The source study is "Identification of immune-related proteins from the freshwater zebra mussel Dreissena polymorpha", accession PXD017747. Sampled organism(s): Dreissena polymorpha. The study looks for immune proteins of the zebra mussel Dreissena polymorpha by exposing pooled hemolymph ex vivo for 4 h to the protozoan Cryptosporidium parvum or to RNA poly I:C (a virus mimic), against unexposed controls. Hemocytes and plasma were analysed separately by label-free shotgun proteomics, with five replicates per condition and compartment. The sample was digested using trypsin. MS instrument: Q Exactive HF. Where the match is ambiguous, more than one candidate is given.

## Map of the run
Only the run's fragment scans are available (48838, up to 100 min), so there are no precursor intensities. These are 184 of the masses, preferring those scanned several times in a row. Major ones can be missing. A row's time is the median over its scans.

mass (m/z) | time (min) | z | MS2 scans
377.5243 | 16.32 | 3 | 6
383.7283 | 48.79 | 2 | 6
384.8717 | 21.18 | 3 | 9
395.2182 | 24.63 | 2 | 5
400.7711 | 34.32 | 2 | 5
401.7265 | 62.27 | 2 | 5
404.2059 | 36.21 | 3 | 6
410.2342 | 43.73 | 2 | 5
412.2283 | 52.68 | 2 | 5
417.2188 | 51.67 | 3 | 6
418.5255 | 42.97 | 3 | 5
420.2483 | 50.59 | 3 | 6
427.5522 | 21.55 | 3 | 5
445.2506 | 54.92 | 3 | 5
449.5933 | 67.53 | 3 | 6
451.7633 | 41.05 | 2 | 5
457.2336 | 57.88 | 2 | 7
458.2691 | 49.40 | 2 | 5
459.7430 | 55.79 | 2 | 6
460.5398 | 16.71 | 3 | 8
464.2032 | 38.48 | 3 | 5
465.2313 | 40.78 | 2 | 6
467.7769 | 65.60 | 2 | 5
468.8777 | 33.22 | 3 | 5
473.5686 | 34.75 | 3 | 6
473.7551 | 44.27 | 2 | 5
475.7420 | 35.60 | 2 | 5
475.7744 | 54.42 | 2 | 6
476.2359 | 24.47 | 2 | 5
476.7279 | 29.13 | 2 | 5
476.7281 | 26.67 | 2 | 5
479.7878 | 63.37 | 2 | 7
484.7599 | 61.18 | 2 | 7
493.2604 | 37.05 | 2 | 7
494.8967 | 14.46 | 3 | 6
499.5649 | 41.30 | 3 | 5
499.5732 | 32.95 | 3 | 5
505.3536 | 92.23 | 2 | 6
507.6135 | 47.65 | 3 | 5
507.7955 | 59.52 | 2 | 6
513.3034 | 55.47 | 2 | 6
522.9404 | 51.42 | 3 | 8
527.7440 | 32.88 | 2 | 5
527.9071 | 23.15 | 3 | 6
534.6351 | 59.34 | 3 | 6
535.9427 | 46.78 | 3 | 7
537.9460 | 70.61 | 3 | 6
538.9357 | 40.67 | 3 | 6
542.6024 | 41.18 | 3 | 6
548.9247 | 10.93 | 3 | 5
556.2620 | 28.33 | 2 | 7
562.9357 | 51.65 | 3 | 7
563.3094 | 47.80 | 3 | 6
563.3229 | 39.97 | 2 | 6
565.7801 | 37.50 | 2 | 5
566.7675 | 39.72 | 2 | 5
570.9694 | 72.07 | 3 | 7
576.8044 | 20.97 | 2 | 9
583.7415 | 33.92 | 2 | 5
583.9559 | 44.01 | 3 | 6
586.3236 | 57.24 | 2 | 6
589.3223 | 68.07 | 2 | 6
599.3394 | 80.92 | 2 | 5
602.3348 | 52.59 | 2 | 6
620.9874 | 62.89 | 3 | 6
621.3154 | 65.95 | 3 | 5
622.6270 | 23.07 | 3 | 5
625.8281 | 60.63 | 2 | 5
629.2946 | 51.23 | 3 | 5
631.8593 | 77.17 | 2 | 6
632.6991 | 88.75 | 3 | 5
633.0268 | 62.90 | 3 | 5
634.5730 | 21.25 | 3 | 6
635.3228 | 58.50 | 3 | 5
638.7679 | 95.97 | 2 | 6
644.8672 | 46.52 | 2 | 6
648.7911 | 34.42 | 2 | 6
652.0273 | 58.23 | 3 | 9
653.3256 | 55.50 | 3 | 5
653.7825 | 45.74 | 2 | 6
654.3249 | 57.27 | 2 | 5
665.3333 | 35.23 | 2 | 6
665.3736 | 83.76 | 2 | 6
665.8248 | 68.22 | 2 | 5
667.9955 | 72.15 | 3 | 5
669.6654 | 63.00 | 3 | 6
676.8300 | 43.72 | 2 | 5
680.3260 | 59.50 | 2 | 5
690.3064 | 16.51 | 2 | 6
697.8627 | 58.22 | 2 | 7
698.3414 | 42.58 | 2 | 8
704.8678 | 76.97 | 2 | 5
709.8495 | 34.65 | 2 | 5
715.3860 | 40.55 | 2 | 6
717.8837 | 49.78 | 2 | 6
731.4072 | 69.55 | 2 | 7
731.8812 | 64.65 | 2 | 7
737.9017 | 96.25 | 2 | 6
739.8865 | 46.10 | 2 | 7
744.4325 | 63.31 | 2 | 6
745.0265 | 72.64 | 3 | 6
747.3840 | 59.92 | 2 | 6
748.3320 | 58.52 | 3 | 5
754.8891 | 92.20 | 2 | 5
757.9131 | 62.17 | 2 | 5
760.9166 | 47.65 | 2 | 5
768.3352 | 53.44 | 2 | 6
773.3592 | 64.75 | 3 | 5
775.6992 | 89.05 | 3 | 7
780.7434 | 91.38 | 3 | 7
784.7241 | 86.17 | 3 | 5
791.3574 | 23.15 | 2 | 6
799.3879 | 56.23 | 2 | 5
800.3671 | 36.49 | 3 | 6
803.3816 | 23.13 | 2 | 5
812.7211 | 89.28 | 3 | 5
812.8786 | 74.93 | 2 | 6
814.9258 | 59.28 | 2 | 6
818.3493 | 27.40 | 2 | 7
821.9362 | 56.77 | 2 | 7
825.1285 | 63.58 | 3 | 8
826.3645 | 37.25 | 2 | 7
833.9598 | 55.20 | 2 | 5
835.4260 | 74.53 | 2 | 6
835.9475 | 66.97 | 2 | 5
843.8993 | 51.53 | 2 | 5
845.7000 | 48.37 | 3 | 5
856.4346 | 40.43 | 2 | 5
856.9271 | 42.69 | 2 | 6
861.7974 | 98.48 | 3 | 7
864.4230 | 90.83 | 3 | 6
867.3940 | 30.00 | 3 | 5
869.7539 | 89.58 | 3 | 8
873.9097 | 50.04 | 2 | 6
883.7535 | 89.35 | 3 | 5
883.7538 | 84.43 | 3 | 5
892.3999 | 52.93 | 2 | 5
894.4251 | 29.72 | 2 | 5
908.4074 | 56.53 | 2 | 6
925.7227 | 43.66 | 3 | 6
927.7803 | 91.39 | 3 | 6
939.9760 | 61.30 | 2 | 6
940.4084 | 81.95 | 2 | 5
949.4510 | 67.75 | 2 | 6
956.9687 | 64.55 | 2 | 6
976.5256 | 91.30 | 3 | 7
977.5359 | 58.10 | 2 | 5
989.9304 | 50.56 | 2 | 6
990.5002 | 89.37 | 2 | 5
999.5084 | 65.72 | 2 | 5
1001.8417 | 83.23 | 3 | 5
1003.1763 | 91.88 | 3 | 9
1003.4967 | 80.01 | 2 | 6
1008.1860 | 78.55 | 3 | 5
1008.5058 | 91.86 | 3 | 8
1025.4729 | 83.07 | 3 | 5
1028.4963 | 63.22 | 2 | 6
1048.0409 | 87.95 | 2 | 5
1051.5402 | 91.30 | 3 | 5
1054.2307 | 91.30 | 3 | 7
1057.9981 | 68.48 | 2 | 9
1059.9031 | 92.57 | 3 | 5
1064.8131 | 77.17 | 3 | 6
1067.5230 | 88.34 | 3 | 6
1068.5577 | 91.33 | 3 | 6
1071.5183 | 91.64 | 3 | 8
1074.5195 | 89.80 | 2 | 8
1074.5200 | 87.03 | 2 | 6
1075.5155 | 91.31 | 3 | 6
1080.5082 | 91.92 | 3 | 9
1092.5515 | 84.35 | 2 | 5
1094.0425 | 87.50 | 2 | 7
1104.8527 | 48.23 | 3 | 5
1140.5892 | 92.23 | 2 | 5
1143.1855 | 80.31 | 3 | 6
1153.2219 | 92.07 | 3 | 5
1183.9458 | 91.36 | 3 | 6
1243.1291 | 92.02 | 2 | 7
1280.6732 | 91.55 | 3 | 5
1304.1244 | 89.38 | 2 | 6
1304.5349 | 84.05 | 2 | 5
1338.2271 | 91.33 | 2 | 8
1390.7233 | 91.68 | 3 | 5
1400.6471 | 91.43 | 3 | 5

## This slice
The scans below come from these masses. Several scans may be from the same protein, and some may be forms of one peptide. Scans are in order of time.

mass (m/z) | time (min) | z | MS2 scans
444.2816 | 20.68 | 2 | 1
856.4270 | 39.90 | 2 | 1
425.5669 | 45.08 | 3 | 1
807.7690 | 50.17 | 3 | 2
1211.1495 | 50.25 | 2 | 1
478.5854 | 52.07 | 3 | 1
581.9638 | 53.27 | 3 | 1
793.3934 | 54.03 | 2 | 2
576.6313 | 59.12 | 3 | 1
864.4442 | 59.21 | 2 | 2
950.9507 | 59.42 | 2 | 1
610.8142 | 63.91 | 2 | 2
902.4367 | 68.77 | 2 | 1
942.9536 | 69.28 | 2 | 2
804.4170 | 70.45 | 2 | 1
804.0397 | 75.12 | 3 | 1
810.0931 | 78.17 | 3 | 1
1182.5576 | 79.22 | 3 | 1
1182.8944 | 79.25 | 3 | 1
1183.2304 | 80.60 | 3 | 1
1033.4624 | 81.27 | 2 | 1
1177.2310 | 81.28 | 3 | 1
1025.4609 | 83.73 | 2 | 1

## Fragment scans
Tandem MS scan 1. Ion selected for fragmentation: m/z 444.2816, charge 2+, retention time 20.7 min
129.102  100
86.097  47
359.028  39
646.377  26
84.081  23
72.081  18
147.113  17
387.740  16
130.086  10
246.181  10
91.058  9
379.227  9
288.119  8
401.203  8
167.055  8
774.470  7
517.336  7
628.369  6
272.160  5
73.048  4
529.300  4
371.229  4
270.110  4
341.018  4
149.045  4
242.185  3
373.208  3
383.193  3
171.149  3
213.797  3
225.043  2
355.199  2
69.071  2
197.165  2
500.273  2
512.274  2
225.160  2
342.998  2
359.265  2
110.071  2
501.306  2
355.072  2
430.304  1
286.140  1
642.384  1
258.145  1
Match: IKESALVK
Match probability: 0.99
Other candidates: nothing close
Source protein: VWFD domain-containing protein (DPMN_105036, A0A9D4H8U5)
Annotated peaks:
129.10,y1-H2O
86.10,Imm-L/I
646.38,y6
84.08,Imm-K-NH3
72.08,Imm-V
147.11,y1
387.74,y7++
130.09,y1-NH3
246.18,y2
379.23,y7-NH3++
288.12,internal ESA
401.20,internal ESAL
774.47,y7
517.34,y5
628.37,y6-H2O
272.16,internal SAL
529.30,b5
371.23,b3
270.11,internal ESA-H2O
242.19,b2
512.27,b5-NH3
225.16,b2-NH3
359.27,y3
501.31,a5
430.30,y4
642.38,b6
258.15,internal KE

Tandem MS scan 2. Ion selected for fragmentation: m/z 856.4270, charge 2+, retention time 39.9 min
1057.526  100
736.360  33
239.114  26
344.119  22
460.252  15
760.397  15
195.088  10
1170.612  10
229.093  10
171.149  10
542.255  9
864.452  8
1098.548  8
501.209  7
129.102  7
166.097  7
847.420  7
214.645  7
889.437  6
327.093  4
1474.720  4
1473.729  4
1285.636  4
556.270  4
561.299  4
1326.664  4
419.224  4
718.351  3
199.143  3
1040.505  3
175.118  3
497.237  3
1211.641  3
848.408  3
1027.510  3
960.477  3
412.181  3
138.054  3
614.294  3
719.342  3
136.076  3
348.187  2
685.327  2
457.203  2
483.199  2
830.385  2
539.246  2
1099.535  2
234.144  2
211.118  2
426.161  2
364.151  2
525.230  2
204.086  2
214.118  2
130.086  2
Match: HTFDLAYKPGYANSK
Match probability: 0.99
Other candidates: nothing close
Source protein: VWFD domain-containing protein (DPMN_105036, A0A9D4H8U5)
Annotated peaks:
736.36,y7
239.11,b2
460.25,internal AYKP
864.45,y8
1098.55,y10
501.21,b4
129.10,y1-H2O
847.42,prec-H2O++
1474.72,y13 isotope
1473.73,y13
1326.66,y12
419.22,y4
718.35,y7-H2O
1211.64,y11
1027.51,y9
614.29,b5
719.34,y7-NH3
136.08,Imm-Y
348.19,y3
685.33,b6
483.20,b4-H2O
830.39,b7-H2O
234.14,y2
211.12,a2
364.15,internal TFD
130.09,y1-NH3

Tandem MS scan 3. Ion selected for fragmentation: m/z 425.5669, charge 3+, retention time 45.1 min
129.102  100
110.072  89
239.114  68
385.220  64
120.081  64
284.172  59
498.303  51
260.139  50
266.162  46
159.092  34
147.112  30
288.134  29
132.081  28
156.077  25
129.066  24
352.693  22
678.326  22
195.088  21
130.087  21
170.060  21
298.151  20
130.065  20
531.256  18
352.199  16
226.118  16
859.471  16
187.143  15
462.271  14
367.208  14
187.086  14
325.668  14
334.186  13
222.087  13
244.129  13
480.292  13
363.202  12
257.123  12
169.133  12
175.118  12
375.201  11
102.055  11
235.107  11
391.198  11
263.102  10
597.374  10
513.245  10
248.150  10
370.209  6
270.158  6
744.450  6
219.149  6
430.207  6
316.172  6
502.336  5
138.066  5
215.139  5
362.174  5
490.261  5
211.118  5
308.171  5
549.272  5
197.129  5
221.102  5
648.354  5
Match: TWKDFVITHK
Match probability: 0.99
Other candidates: nothing close
Source protein: VWFD domain-containing protein (DPMN_105036, A0A9D4H8U5)
Annotated peaks:
129.10,y1-H2O
110.07,Imm-H
239.11,internal TH
385.22,y3
120.08,Imm-F
284.17,y2
498.30,y4
260.14,a2
266.16,y2-H2O
159.09,Imm-W
147.11,y1
288.13,b2
678.33,b5
130.09,y1-NH3
531.26,b4
352.20,internal ITH
859.47,y7
187.14,internal IT-CO
367.21,y3-H2O
334.19,internal ITH-H2O
244.13,internal KD
480.29,y4-H2O
257.12,b4-H2O++
235.11,internal DF-CO
391.20,internal KDF
263.10,internal DF
597.37,y5
513.25,b4-H2O
744.45,y6
430.21,internal WKD
215.14,internal IT
362.17,internal DFV
211.12,internal TH-CO
197.13,internal IT-H2O
221.10,internal TH-H2O

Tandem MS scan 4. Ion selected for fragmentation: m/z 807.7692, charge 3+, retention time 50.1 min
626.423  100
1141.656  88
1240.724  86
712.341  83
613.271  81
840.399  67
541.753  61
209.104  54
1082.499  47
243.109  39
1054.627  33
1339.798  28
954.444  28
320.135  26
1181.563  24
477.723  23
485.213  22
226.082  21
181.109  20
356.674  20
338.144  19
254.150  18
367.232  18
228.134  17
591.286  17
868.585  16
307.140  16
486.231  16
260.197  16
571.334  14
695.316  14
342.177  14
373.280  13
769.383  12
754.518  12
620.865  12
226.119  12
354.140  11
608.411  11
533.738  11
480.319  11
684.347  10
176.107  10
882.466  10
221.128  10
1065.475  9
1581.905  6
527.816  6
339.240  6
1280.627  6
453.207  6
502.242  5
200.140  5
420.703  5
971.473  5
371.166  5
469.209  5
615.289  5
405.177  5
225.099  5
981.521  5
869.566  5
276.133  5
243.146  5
Match: HAEFQVQNQVVSGENKPGVLLK
Match probability: 0.99
Other candidates: nothing close
Source protein: VWFD domain-containing protein (DPMN_105036, A0A9D4H8U5)
Annotated peaks:
626.42,y6
1141.66,y11
1240.72,y12
712.34,b6
613.27,b5
840.40,b7
541.75,b9++
209.10,b2
1082.50,b9
243.11,b4++
1054.63,y10
1339.80,y13
954.44,b8
320.14,b3-H2O
1181.56,b10
477.72,b8++
485.21,b4
181.11,a2
356.67,b6++
338.14,b3
254.15,internal PGV
367.23,internal PGVL
228.13,internal QV
591.29,b10++
307.14,b5++
260.20,y2
571.33,y11++
695.32,b6-NH3
342.18,internal VQN
373.28,y3
754.52,y7
620.87,y12++
480.32,internal PGVLL
684.35,a6
1065.48,b9-NH3
1581.91,y15
527.82,y10++
1280.63,b11
200.14,internal QV-CO
420.70,b7++
371.17,internal QNQ
469.21,b8-NH3++
405.18,internal EFQ
276.13,internal FQ
243.15,internal NK

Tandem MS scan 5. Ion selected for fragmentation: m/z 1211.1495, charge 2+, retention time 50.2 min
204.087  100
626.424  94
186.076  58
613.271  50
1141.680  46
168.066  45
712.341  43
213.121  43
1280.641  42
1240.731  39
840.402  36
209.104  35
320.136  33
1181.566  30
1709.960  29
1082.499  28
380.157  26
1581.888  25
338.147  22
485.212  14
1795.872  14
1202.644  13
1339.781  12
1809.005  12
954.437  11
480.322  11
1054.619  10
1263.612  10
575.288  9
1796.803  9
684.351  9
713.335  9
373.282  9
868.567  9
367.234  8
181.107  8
Same neutral mass as scan 4, at another charge and at about the same time. Shared peaks include that scan's b11, y3, y6, y10, y11, y12, y13 and y15.
Match: HAEFQVQNQVVSGENKPGVLLK
Match probability: 0.99
Other candidates: nothing close
Source protein: VWFD domain-containing protein (DPMN_105036, A0A9D4H8U5)
Annotated peaks:
626.42,y6
613.27,b5
1141.68,y11
712.34,b6
1280.64,b11
1240.73,y12
840.40,b7
209.10,b2
320.14,b3-H2O
1181.57,b10
1709.96,y16
1082.50,b9
1581.89,y15
338.15,b3
485.21,b4
1795.87,b16
1202.64,prec-NH3++
1339.78,y13
1809.01,y17
954.44,b8
1054.62,y10
1263.61,b11-NH3
684.35,b12++
373.28,y3
868.57,y8
367.23,internal PGVL
181.11,a2

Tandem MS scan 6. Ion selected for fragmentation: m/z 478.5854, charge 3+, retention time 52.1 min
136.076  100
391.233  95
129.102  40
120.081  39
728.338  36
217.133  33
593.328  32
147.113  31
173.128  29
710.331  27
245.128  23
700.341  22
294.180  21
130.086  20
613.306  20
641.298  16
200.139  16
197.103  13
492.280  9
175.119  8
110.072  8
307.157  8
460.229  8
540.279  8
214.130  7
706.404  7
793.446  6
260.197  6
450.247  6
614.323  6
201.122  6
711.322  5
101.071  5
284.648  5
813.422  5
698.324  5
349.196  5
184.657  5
Match: GRYTYSITTPFK
Match probability: 0.99
Other candidates: nothing close
Source protein: VWFD domain-containing protein (DPMN_105036, A0A9D4H8U5)
Annotated peaks:
136.08,Imm-Y
391.23,y3
129.10,y1-H2O
120.08,Imm-F
728.34,b6
217.13,internal PF-CO
593.33,y5
147.11,y1
173.13,internal SI-CO
710.33,b6-H2O
245.13,internal PF
700.34,a6
294.18,y2
130.09,y1-NH3
613.31,a5
641.30,b5
197.10,b2-NH3
492.28,y4
460.23,b4-H2O
214.13,b2
706.40,y6
793.45,y7
201.12,internal SI
349.20,a3

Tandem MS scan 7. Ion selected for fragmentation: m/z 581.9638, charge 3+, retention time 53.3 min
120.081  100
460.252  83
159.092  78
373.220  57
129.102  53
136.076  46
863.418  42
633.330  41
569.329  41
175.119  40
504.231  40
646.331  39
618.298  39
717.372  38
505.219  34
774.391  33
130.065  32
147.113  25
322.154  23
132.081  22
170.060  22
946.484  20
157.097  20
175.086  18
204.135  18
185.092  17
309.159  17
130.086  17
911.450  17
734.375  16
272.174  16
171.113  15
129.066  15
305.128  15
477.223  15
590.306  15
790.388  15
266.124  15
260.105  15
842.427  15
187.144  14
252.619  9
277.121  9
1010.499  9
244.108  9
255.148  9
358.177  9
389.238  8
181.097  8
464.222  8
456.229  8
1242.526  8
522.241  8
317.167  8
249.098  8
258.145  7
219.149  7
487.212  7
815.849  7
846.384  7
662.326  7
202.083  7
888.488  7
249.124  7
Match: QQQHLVFETPM(ox)LEK
Match probability: 0.90
Other candidates: nothing close
Source protein: VWFD domain-containing protein (DPMN_105036, A0A9D4H8U5)
Annotated peaks:
120.08,Imm-F
129.10,y1-H2O
863.42,y7
633.33,y5
569.33,y5-CH4SO
504.23,b4-H2O
618.30,b5-NH3
717.37,b6-NH3
505.22,b4-NH3
147.11,y1
946.48,y8-CH4SO
309.16,b5-H2O++
130.09,y1-NH3
734.38,y6
790.39,b13-H2O++
252.62,b4-H2O++
1010.50,b8
358.18,internal PM(ox)L
389.24,y3
522.24,b4
317.17,y5++
258.15,y2-H2O
846.38,y7-NH3

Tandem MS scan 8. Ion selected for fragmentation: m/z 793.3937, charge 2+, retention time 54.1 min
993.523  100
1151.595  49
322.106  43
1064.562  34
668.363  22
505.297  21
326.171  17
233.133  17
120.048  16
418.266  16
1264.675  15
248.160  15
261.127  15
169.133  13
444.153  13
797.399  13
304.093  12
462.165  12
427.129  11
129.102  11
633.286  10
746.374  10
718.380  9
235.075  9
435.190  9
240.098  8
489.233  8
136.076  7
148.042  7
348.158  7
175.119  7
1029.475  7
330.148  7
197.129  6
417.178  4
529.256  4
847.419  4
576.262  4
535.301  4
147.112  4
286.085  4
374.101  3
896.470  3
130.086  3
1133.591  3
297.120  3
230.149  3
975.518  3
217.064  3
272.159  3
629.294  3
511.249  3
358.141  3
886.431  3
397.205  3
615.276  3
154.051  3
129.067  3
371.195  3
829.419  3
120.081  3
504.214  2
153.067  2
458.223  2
Match: SSM(ox)LSAPVEYSGITK
Match probability: 0.99
Other candidates: nothing close
Source protein: VWFD domain-containing protein (DPMN_105036, A0A9D4H8U5)
Annotated peaks:
993.52,y9
1151.60,y11
322.11,b3
1064.56,y10
668.36,y6
505.30,y5
326.17,internal PVE
233.13,internal M(ox)L-CO
418.27,y4
1264.68,y12
248.16,y2
261.13,internal M(ox)L
169.13,internal PV-CO
797.40,y7
304.09,b3-H2O
129.10,y1-H2O
633.29,internal PVEYSG
235.08,internal SM(ox)
435.19,b4
489.23,internal PVEY
136.08,Imm-Y
348.16,internal SM(ox)L
330.15,internal SM(ox)L-H2O
197.13,internal PV
417.18,b4-H2O
576.26,internal PVEYS
147.11,y1
896.47,y8
130.09,y1-NH3
1133.59,y11-H2O
230.15,y2-H2O
975.52,y9-H2O
217.06,internal SM(ox)-H2O
272.16,internal LSA
397.21,internal APVE
504.21,b5-H2O
458.22,b5-CH4SO

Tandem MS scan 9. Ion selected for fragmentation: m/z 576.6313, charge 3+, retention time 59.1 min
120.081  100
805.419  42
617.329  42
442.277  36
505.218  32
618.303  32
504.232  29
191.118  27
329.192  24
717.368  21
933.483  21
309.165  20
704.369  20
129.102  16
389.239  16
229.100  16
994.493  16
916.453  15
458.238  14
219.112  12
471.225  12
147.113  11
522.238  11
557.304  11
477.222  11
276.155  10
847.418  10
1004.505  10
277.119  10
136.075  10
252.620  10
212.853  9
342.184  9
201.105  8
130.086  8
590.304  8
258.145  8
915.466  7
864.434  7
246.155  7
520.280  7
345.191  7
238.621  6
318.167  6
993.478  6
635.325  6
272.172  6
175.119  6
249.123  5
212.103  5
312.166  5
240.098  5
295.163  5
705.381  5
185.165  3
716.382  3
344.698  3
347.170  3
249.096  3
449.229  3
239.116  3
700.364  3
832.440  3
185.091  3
Against scan 7, the neutral mass is about 16.00 Da lighter. The peaks in common include that scan's b4, y1 and y3. Shifted by that mass, divided by the ion's charge: scan 7's y5 to 617.33, y5++ to 309.17, y7 to 847.42.
Match: QQQHLVFETPMLEK
Match probability: 0.99
Other candidates: nothing close
Source protein: VWFD domain-containing protein (DPMN_105036, A0A9D4H8U5)
Annotated peaks:
120.08,Imm-F
617.33,y5
505.22,b4-NH3
618.30,b5-NH3
504.23,b4-H2O
717.37,b6-NH3
309.17,y5++
129.10,y1-H2O
389.24,y3
229.10,internal PM
994.49,y8
471.23,internal PMLE
147.11,y1
522.24,b4
276.16,y2
847.42,y7
277.12,internal FE
252.62,b4-H2O++
342.18,internal PML
201.11,internal PM-CO
130.09,y1-NH3
258.15,y2-H2O
864.43,b7-NH3
520.28,y4
318.17,b5++
993.48,b8-NH3
635.33,b5
249.12,internal FE-CO
240.10,b2-NH3
716.38,b6-H2O
239.12,b2-H2O
700.36,y6-H2O
Probably co-isolated: FAQTFDIGPR [z=2] - y1 175.12, b2 219.11, y2 272.17, y3 329.19, b3 347.17, y4 442.28, y5 557.30, y6 704.37, y7 805.42, y8 933.48

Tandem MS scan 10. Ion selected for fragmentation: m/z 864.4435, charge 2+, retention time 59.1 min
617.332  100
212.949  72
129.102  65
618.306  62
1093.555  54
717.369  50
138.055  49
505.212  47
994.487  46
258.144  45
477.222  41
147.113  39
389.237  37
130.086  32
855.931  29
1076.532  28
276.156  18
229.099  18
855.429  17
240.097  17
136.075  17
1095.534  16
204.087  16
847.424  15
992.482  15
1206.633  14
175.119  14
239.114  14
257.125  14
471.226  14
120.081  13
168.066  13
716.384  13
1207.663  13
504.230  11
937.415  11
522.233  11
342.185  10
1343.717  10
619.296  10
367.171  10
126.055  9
Same neutral mass as scan 9, at another charge and at about the same time. Shared peaks include that scan's b4, y1, y2, y3, y5, y7 and y8.
Match: QQQHLVFETPMLEK
Match probability: 0.99
Other candidates: nothing close
Source protein: VWFD domain-containing protein (DPMN_105036, A0A9D4H8U5)
Annotated peaks:
617.33,y5
129.10,y1-H2O
618.31,b5-NH3
1093.56,y9
717.37,b6-NH3
505.21,b4-NH3
994.49,y8
258.14,y2-H2O
147.11,y1
389.24,y3
130.09,y1-NH3
855.93,prec-NH3++
1076.53,y9-NH3
276.16,y2
229.10,internal PM
855.43,prec-H2O++
240.10,b2-NH3
847.42,y7
992.48,b8-H2O
1206.63,y10
239.11,b2-H2O
257.13,b2
471.23,internal PMLE
120.08,Imm-F
716.38,b6-H2O
504.23,b4-H2O
522.23,b4
342.19,internal PML
1343.72,y11
367.17,b3-H2O

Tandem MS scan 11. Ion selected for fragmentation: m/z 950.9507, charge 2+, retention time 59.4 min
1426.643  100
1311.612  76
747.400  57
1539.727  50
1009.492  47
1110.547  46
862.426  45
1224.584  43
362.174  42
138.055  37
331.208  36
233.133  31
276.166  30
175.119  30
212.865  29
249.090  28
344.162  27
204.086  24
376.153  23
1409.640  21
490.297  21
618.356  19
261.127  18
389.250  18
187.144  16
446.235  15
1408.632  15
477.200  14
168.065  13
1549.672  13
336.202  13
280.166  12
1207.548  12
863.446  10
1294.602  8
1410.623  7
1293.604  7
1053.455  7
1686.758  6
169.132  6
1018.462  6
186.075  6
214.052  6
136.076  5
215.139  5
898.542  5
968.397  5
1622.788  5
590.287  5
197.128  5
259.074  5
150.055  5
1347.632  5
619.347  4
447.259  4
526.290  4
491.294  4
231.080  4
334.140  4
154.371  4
Match: LTM(ox)IDSNTFDEQTITR
Match probability: 0.99
Other candidates: nothing close
Source protein: VWFD domain-containing protein (DPMN_105036, A0A9D4H8U5)
Annotated peaks:
1426.64,y12
1311.61,y11
747.40,y6
1539.73,y13
1009.49,y8
1110.55,y9
862.43,y7
1224.58,y10
362.17,b3
233.13,internal M(ox)I-CO
276.17,y2
175.12,y1
249.09,internal TM(ox)
344.16,b3-H2O
376.15,internal M(ox)ID
1409.64,y12-H2O isotope
490.30,y4
618.36,y5
261.13,internal M(ox)I
389.25,y3
187.14,a2
1408.63,y12-H2O
477.20,internal TM(ox)ID
1207.55,y10-NH3
1294.60,y11-H2O isotope
1293.60,y11-H2O
1686.76,y14
215.14,b2
590.29,b5
197.13,b2-H2O
526.29,b5-CH4SO
231.08,internal TM(ox)-H2O

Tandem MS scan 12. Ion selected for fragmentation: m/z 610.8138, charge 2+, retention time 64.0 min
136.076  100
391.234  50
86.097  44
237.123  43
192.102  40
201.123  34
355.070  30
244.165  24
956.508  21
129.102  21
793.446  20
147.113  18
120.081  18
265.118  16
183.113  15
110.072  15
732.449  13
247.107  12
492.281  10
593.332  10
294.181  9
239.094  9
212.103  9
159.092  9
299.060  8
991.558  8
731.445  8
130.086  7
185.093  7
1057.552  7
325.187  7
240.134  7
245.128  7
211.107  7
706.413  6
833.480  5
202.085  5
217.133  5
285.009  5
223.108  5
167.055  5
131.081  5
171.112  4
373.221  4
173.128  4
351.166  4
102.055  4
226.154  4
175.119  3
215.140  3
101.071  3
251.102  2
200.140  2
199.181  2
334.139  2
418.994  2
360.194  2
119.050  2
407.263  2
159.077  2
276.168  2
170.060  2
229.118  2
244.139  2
Against scan 6, this peptide measures about 213.12 Da lighter. Recurring here: that scan's y1, y2, y3, y4, y5, y6 and y7.
Match: YTYSITTPFK
Match probability: 0.99
Other candidates: nothing close
Source protein: VWFD domain-containing protein (DPMN_105036, A0A9D4H8U5)
Annotated peaks:
136.08,Imm-Y
391.23,y3
86.10,Imm-L/I
237.12,a2
201.12,internal SI
956.51,y8
129.10,y1-H2O
793.45,y7
147.11,y1
120.08,Imm-F
265.12,b2
183.11,internal SI-H2O
247.11,b2-H2O
492.28,y4
593.33,y5
294.18,y2
130.09,y1-NH3
1057.55,y9
245.13,internal PF
706.41,y6
217.13,internal PF-CO
223.11,internal YS-CO
373.22,y3-H2O
173.13,internal SI-CO
215.14,internal IT
251.10,internal YS
276.17,y2-H2O

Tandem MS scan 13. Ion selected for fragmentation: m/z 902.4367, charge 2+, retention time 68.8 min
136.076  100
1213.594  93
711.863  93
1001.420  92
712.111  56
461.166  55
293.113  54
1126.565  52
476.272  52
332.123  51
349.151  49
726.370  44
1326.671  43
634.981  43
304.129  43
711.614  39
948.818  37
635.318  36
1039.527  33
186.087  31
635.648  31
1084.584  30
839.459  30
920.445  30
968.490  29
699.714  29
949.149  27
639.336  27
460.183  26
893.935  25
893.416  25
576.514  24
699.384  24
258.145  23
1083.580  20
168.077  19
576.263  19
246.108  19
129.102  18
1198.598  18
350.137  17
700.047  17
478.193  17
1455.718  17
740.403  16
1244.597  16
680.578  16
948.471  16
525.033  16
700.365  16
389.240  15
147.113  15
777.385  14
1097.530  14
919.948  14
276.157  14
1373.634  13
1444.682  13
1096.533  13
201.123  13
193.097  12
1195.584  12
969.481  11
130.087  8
Match: QGYELSSAELSYSLEK
Match probability: 0.99
Other candidates: nothing close
Source protein: VWFD domain-containing protein (DPMN_105036, A0A9D4H8U5)
Annotated peaks:
136.08,Imm-Y
1213.59,y11
461.17,b4-NH3
293.11,internal YE
1126.57,y10
476.27,y4
332.12,b3-NH3
349.15,b3
726.37,y6
1326.67,y12
1039.53,y9
186.09,b2
839.46,y7
968.49,y8
639.34,y5
460.18,b4-H2O
258.15,y2-H2O
168.08,b2-H2O
246.11,internal SSA
129.10,y1-H2O
350.14,internal GYE
478.19,b4
1455.72,y13
389.24,y3
147.11,y1
276.16,y2
201.12,internal LS
1195.58,y11-H2O
130.09,y1-NH3

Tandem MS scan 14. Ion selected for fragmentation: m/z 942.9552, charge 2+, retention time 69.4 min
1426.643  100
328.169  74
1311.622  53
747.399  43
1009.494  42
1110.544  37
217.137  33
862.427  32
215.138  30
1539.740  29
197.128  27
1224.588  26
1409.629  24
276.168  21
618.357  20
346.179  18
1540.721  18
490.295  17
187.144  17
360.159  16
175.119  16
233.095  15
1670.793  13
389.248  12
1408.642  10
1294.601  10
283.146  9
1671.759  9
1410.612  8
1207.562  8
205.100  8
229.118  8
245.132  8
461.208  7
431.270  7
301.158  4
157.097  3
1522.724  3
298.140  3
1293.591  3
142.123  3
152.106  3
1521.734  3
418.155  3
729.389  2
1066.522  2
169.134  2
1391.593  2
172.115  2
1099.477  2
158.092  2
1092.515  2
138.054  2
Relative to scan 11, this peptide measures about 15.99 Da lighter. Recurring here: scan 11's y6, y7, y8, y9, y10, y11, y12 and y13. Moved by the same mass: scan 11's b3 to 346.18, y14 to 1670.79.
Match: LTMIDSNTFDEQTITR
Match probability: 0.99
Other candidates: nothing close
Source protein: VWFD domain-containing protein (DPMN_105036, A0A9D4H8U5)
Annotated peaks:
1426.64,y12
328.17,b3-H2O
1311.62,y11
747.40,y6
1009.49,y8
1110.54,y9
217.14,internal MI-CO
862.43,y7
215.14,b2
1539.74,y13
197.13,b2-H2O
1224.59,y10
1409.63,y12-NH3
276.17,y2
618.36,y5
346.18,b3
490.30,y4
187.14,a2
360.16,internal MID
175.12,y1
233.10,internal TM
1670.79,y14
389.25,y3
1408.64,y12-H2O
1294.60,y11-NH3
1207.56,y10-NH3
205.10,internal TM-CO
229.12,internal ID
245.13,internal MI
461.21,internal TMID
1522.72,y13-NH3
1293.59,y11-H2O
1521.73,y13-H2O
418.16,internal DSNT
729.39,y6-H2O
158.09,y1-NH3
1092.52,y9-H2O

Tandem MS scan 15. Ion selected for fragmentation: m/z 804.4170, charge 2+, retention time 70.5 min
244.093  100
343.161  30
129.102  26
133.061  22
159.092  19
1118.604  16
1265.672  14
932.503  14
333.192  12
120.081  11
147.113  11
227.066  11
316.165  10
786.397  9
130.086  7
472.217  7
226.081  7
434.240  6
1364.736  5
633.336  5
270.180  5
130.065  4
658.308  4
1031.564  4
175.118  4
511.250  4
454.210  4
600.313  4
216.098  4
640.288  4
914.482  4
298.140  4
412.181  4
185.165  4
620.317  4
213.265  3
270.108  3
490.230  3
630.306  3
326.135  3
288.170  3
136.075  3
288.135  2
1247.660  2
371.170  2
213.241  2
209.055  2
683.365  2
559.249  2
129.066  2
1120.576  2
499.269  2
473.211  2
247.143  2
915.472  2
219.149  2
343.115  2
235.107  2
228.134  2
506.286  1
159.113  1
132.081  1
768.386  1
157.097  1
Match: DQVFSVKPSWTWK
Match probability: 0.99
Other candidates: nothing close
Source protein: VWFD domain-containing protein (DPMN_105036, A0A9D4H8U5)
Annotated peaks:
244.09,b2
343.16,b3
129.10,y1-H2O
159.09,Imm-W
1118.60,y9
1265.67,y10
932.50,y7
333.19,y2
120.08,Imm-F
147.11,y1
227.07,b2-NH3
316.17,y2-NH3
786.40,y6-H2O
130.09,y1-NH3
472.22,b4-H2O
226.08,b2-H2O
434.24,y3
1364.74,y11
633.34,y10++
1031.56,y8
216.10,a2
914.48,y7-H2O
620.32,y4
490.23,b4
326.14,b3-NH3
288.14,internal WT
1247.66,y10-H2O
371.17,internal PSW
559.25,b5-H2O
499.27,internal KPSW
247.14,internal VF
915.47,y7-NH3
219.15,internal VF-CO
235.11,internal FS
228.13,internal QV

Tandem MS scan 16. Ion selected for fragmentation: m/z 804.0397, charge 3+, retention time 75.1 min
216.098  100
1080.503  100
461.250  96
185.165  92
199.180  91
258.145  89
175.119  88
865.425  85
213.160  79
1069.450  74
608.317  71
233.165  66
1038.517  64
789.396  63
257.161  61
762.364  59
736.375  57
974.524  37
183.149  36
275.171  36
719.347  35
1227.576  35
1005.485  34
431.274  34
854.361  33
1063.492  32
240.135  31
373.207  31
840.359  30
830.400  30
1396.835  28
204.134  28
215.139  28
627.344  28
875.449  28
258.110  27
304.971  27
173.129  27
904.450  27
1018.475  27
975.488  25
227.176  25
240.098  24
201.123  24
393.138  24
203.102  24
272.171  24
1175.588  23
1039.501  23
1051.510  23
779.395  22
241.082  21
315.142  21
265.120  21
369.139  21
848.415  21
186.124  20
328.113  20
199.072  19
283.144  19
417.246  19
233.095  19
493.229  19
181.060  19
Match: SQKWM(ox)YGGDLFSQEQFWQK selected as M+1
Match probability: 0.90
Other candidates: SQKW(ox)MYGGDLFSQEQFWQK selected as M+1 (0.05)
These differ only in where the modification sits.
Source protein: VWFD domain-containing protein (DPMN_105036, A0A9D4H8U5)
Annotated peaks (top candidate):
216.10,b2
1080.50,y8
461.25,y3
258.15,y2-NH3
865.43,y6
1069.45,b9
608.32,y4
257.16,y2-H2O
736.38,y5
275.17,y2
719.35,y5-NH3
1227.58,y9
1063.49,y8-NH3
840.36,b6
393.14,internal YGGD
199.07,b2-NH3

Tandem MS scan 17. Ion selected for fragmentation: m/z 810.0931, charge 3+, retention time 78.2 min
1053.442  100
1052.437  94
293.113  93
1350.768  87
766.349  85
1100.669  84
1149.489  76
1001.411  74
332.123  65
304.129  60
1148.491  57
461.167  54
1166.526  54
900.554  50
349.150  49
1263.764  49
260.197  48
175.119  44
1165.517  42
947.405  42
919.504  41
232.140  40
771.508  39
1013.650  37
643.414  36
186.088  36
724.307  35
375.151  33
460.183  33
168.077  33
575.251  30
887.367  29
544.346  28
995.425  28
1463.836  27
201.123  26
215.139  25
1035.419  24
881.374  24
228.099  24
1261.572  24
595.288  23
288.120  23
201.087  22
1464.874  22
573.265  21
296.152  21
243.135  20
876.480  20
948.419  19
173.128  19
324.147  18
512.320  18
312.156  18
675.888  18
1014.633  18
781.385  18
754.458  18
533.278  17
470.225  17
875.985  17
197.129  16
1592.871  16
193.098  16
Compared with scan 13, this peptide measures about 624.40 Da heavier. Recurring here: that scan's b2 and b3. Moved by the same mass: that scan's y1 to 771.51 (y7 here), y2 to 900.55 (y8 here), y3 to 1013.65 (y9 here), y4 to 1100.67 (y10 here), y6 to 1350.77 (y12 here).
Match: QGYELSSAELSYSLEKVNGIIK
Match probability: 0.99
Other candidates: nothing close
Source protein: VWFD domain-containing protein (DPMN_105036, A0A9D4H8U5)
Annotated peaks:
293.11,internal YE
1350.77,y12
1100.67,y10
332.12,b3-NH3
461.17,b4-NH3
900.55,y8
349.15,b3
260.20,y2
947.41,b9-H2O
919.50,y17++
771.51,y7
1013.65,y9
643.41,y6
186.09,b2
375.15,internal SSAE
460.18,b4-H2O
168.08,b2-H2O
544.35,y5
1463.84,y13
201.12,internal LS
215.14,internal EL-CO
288.12,internal SAE
201.09,internal AE
573.27,b5-H2O
243.14,internal EL
876.48,y16++ isotope
173.13,internal LS-CO
675.89,y12++
875.99,y16++
1592.87,y14
Probably co-isolated: HWNDIGYNFLIGNDGNAYEGR [z=3] - y1 175.12, y2 232.14, b2 324.15, y5 595.29, y7 766.35, y8 881.37, y9 995.43, y10 1052.44, y11 1165.52

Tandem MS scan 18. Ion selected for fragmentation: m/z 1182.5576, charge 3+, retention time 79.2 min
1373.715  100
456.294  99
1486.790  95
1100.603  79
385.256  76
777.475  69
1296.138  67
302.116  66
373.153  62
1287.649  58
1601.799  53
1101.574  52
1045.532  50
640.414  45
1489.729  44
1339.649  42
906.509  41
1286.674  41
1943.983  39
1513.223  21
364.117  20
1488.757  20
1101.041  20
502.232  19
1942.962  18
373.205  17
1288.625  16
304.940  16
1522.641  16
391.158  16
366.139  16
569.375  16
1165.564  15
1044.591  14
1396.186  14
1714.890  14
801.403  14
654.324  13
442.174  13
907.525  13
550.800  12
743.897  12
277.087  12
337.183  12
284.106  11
Match: MSTALSM(ox)ESPFEQFNNLDISWGHEHAIAPLR selected as M+1
Match probability: 0.98
Other candidates: nothing close
Source protein: VWFD domain-containing protein (DPMN_105036, A0A9D4H8U5)
Annotated peaks:
1373.72,y12
456.29,y4
1486.79,y13
1100.60,y10
385.26,y3
777.48,y7
1296.14,y22++
302.12,b3-H2O
373.15,b4-H2O
1287.65,y22-NH3++
1601.80,y14
1045.53,y18++
640.41,y6
1339.65,y23++
906.51,y8
1286.67,y11
364.12,internal SM(ox)E
1101.04,y19-NH3++
1942.96,y17
373.21,internal STAL
391.16,b4
569.38,y5
1165.56,y20-NH3++
1714.89,y15
801.40,y14++
550.80,y10++
743.90,y13++
277.09,internal M(ox)E

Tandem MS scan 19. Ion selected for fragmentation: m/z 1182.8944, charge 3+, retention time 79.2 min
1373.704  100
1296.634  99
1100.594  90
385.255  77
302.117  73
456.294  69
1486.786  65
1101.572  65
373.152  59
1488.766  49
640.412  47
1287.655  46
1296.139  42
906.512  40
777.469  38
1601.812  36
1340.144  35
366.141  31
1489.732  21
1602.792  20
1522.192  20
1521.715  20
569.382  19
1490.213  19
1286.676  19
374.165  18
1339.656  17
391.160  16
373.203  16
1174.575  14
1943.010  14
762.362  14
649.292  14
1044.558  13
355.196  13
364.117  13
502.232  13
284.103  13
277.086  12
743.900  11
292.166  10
Match: MSTALSM(ox)ESPFEQFNNLDISWGHEHAIAPLR selected as M+2
Match probability: 0.40
Other candidates: MSTALSM(ox)ESPFEQFN(deam)NLDISWGHEHAIAPLR selected as M+1 (0.30); MSTALSM(ox)ESPFEQFNN(deam)LDISWGHEHAIAPLR selected as M+1 (0.15); MSTALSM(ox)ESPFEQ(deam)FNNLDISWGHEHAIAPLR selected as M+1 (0.10)
A deamidated peptide is hard to tell from a heavier isotope of the unmodified one.
Source protein: VWFD domain-containing protein (DPMN_105036, A0A9D4H8U5)
Annotated peaks (top candidate):
1373.70,y12
1296.63,y22++ isotope
1100.59,y10
385.26,y3
302.12,b3-H2O
456.29,y4
1486.79,y13
373.15,b4-H2O
640.41,y6
1296.14,y22++
906.51,y8
777.47,y7
1601.81,y14
569.38,y5
1286.68,y11
1339.66,y23++
391.16,b4
649.29,internal PFEQF
364.12,internal SM(ox)E
502.23,internal PFEQ
277.09,internal M(ox)E
743.90,y13++

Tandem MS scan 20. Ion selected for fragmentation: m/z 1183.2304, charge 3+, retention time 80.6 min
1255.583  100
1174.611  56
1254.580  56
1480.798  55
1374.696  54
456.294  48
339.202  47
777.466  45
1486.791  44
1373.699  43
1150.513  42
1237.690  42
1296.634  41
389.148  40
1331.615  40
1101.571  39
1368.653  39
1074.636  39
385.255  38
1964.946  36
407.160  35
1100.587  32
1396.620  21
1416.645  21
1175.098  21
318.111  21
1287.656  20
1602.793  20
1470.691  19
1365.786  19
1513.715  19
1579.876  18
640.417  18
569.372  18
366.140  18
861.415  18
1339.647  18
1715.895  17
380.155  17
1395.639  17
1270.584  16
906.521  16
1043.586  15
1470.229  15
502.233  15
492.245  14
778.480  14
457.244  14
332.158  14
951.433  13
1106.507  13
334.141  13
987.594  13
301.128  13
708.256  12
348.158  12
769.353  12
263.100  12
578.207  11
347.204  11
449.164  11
Match: M(ox)STALSMESPFEQFNN(deam)LDISWGHEHAIAPLR selected as M+2
Match probability: 0.30
Other candidates: M(ox)STALSMESPFEQFN(deam)NLDISWGHEHAIAPLR selected as M+2 (0.30); M(ox)STALSMESPFEQFNNLDISWGHEHAIAPLR selected as M+3 (0.25); M(ox)STALSMESPFEQ(deam)FNNLDISWGHEHAIAPLR selected as M+2 (0.05)
A deamidated peptide is hard to tell from a heavier isotope of the unmodified one.
Source protein: VWFD domain-containing protein (DPMN_105036, A0A9D4H8U5)
Annotated peaks (top candidate):
1374.70,y12 isotope
456.29,y4
777.47,y7
1486.79,y13
1373.70,y12
1296.63,y22++
389.15,b4-H2O
1331.62,y23-NH3++
385.26,y3
407.16,b4
1100.59,y10
318.11,b3-H2O
1513.72,y26++
640.42,y6
569.37,y5
906.52,y8
1043.59,y9
502.23,b5-H2O
332.16,internal SPF

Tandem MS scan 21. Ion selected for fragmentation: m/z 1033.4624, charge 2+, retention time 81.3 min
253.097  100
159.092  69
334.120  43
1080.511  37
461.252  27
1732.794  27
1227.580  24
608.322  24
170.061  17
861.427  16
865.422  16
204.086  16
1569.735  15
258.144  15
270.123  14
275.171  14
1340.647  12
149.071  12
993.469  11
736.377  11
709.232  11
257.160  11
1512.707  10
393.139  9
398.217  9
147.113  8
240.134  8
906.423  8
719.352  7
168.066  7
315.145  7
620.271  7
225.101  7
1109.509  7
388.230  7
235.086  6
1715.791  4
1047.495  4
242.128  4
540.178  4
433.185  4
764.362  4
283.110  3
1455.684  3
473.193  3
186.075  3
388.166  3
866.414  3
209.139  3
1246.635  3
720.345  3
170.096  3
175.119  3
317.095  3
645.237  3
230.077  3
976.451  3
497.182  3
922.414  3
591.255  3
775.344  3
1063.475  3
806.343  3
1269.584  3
Match: WM(ox)YGGDLFSQEQFWQK
Match probability: 0.99
Other candidates: nothing close
Source protein: VWFD domain-containing protein (DPMN_105036, A0A9D4H8U5)
Annotated peaks:
159.09,Imm-W
334.12,b2
1080.51,y8
461.25,y3
1732.79,y14
1227.58,y9
608.32,y4
865.42,y6
1569.74,y13
258.14,y2-NH3
270.12,b2-CH4SO
275.17,y2
1340.65,y10
993.47,y7
736.38,y5
257.16,y2-H2O
1512.71,y12
393.14,internal YGGD
147.11,y1
719.35,y5-NH3
315.15,internal WQ
1715.79,y14-NH3
433.19,b3-CH4SO
1455.68,y11
230.08,internal GGD
976.45,y7-NH3
497.18,b3
922.41,b8-CH4SO
591.26,internal EQFW
775.34,b7-CH4SO
1063.48,y8-NH3

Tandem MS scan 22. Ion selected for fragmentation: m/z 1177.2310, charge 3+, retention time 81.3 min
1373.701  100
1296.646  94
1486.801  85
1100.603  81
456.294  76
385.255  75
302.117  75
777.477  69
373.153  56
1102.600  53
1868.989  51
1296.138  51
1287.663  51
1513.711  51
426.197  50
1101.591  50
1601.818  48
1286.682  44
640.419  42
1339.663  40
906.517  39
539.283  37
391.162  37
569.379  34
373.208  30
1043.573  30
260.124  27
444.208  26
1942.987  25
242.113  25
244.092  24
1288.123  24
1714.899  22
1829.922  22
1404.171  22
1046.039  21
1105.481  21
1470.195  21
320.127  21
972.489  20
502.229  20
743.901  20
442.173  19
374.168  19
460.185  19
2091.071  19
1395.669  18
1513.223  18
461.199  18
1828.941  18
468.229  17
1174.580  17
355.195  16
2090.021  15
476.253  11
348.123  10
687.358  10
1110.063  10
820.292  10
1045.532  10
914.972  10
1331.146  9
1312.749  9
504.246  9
Match: MSTALSMESPFEQFNNLDISWGHEHAIAPLR selected as M+1
Match probability: 0.95
Other candidates: nothing close
Source protein: VWFD domain-containing protein (DPMN_105036, A0A9D4H8U5)
Annotated peaks:
1373.70,y12
1296.65,y22++ isotope
1486.80,y13
1100.60,y10
456.29,y4
385.26,y3
302.12,b3-H2O
777.48,y7
373.15,b4-H2O
1296.14,y22++
1601.82,y14
1286.68,y11
640.42,y6
1339.66,y23++
906.52,y8
391.16,b4
569.38,y5
373.21,internal STAL
1043.57,y9
260.12,internal STA
1942.99,y17
242.11,internal STA-H2O
1714.90,y15
1404.17,y24++
1046.04,y18++ isotope
320.13,b3
502.23,internal PFEQ
743.90,y13++
374.17,internal PFE
1395.67,y24-NH3++
1513.22,y26++
461.20,internal ESPF
1828.94,y16
2090.02,y18
476.25,a5
348.12,internal SME
687.36,y12++
1045.53,y18++
914.97,y16++
1331.15,y23-NH3++
504.25,b5

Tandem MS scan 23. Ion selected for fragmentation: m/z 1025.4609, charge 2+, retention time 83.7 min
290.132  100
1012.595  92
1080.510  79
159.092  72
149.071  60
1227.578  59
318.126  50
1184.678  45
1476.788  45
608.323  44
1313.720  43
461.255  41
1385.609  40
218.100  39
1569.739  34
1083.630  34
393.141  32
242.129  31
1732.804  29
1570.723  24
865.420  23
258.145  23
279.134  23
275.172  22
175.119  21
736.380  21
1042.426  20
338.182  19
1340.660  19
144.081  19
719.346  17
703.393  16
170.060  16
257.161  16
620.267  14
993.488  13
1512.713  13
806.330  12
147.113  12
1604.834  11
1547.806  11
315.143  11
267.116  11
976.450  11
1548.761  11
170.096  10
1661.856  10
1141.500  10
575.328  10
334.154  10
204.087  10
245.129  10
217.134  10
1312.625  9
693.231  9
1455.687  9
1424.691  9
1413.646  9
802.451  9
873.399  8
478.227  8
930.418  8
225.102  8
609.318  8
Relative to scan 21, this peptide measures about 16.00 Da lighter. Shared peaks include scan 21's y7, y8, y9, y10, y11, y12, y13 and y14. Shifted by that mass: that scan's b2 to 318.13.
Match: WMYGGDLFSQEQFWQK
Match probability: 0.99
Other candidates: nothing close
Source protein: VWFD domain-containing protein (DPMN_105036, A0A9D4H8U5)
Annotated peaks:
290.13,a2
1080.51,y8
159.09,Imm-W
1227.58,y9
318.13,b2
608.32,y4
461.26,y3
1569.74,y13
393.14,internal YGGD
1732.80,y14
865.42,y6
258.15,y2-NH3
275.17,y2
736.38,y5
1340.66,y10
719.35,y5-NH3
257.16,y2-H2O
993.49,y7
1512.71,y12
147.11,y1
315.14,internal WQ
976.45,y7-NH3
334.15,internal FW
1455.69,y11
Probably co-isolated: TMHGGFLEGPISEGIYPFVSEVNC(cam)DYR [z=3] - y1 175.12, y2 338.18, b8 873.40, b9 930.42, y8 1042.43, y9 1141.50, y11 1385.61, b14 1413.65

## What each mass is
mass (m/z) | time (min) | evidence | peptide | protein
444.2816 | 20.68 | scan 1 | IKESALVK | VWFD domain-containing protein (A0A9D4H8U5)
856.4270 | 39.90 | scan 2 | HTFDLAYKPGYANSK | VWFD domain-containing protein (A0A9D4H8U5)
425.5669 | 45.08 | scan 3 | TWKDFVITHK | VWFD domain-containing protein (A0A9D4H8U5)
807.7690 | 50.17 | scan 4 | HAEFQVQNQVVSGENKPGVLLK | VWFD domain-containing protein (A0A9D4H8U5)
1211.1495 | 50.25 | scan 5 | HAEFQVQNQVVSGENKPGVLLK | VWFD domain-containing protein (A0A9D4H8U5)
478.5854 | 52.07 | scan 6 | GRYTYSITTPFK | VWFD domain-containing protein (A0A9D4H8U5)
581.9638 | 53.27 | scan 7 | QQQHLVFETPM(ox)LEK | VWFD domain-containing protein (A0A9D4H8U5)
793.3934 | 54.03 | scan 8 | SSM(ox)LSAPVEYSGITK | VWFD domain-containing protein (A0A9D4H8U5)
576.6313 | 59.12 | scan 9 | QQQHLVFETPMLEK | VWFD domain-containing protein (A0A9D4H8U5)
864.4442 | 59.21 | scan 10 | QQQHLVFETPMLEK | VWFD domain-containing protein (A0A9D4H8U5)
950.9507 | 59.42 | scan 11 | LTM(ox)IDSNTFDEQTITR | VWFD domain-containing protein (A0A9D4H8U5)
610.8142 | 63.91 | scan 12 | YTYSITTPFK | VWFD domain-containing protein (A0A9D4H8U5)
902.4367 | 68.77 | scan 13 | QGYELSSAELSYSLEK | VWFD domain-containing protein (A0A9D4H8U5)
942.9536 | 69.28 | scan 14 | LTMIDSNTFDEQTITR | VWFD domain-containing protein (A0A9D4H8U5)
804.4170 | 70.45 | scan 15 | DQVFSVKPSWTWK | VWFD domain-containing protein (A0A9D4H8U5)
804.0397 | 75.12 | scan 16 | SQKWM(ox)YGGDLFSQEQFWQK selected as M+1 (site uncertain) | VWFD domain-containing protein (A0A9D4H8U5)
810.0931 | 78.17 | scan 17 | QGYELSSAELSYSLEKVNGIIK | VWFD domain-containing protein (A0A9D4H8U5)
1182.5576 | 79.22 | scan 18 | MSTALSM(ox)ESPFEQFNNLDISWGHEHAIAPLR selected as M+1 | VWFD domain-containing protein (A0A9D4H8U5)
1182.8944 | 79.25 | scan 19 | MSTALSM(ox)ESPFEQFNNLDISWGHEHAIAPLR selected as M+2 (uncertain) | VWFD domain-containing protein (A0A9D4H8U5)
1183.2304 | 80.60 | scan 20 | M(ox)STALSMESPFEQFNN(deam)LDISWGHEHAIAPLR selected as M+2 (uncertain) | VWFD domain-containing protein (A0A9D4H8U5)
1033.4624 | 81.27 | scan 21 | WM(ox)YGGDLFSQEQFWQK | VWFD domain-containing protein (A0A9D4H8U5)
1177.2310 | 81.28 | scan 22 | MSTALSMESPFEQFNNLDISWGHEHAIAPLR selected as M+1 | VWFD domain-containing protein (A0A9D4H8U5)
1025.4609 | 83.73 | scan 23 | WMYGGDLFSQEQFWQK | VWFD domain-containing protein (A0A9D4H8U5)

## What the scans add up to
- Scans 1, 2, 3, 4, 5, 6, 7, 8, 9, 10, 11, 12, 13, 14, 15, 16, 17, 18, 19, 20, 21, 22 and 23: 15 peptides of VWFD domain-containing protein (DPMN_105036, A0A9D4H8U5). These scans cover residues 222-282, 352-366, 372-408, 411-420, 430-451, 459-471 and 480-518 of its 1910 residues.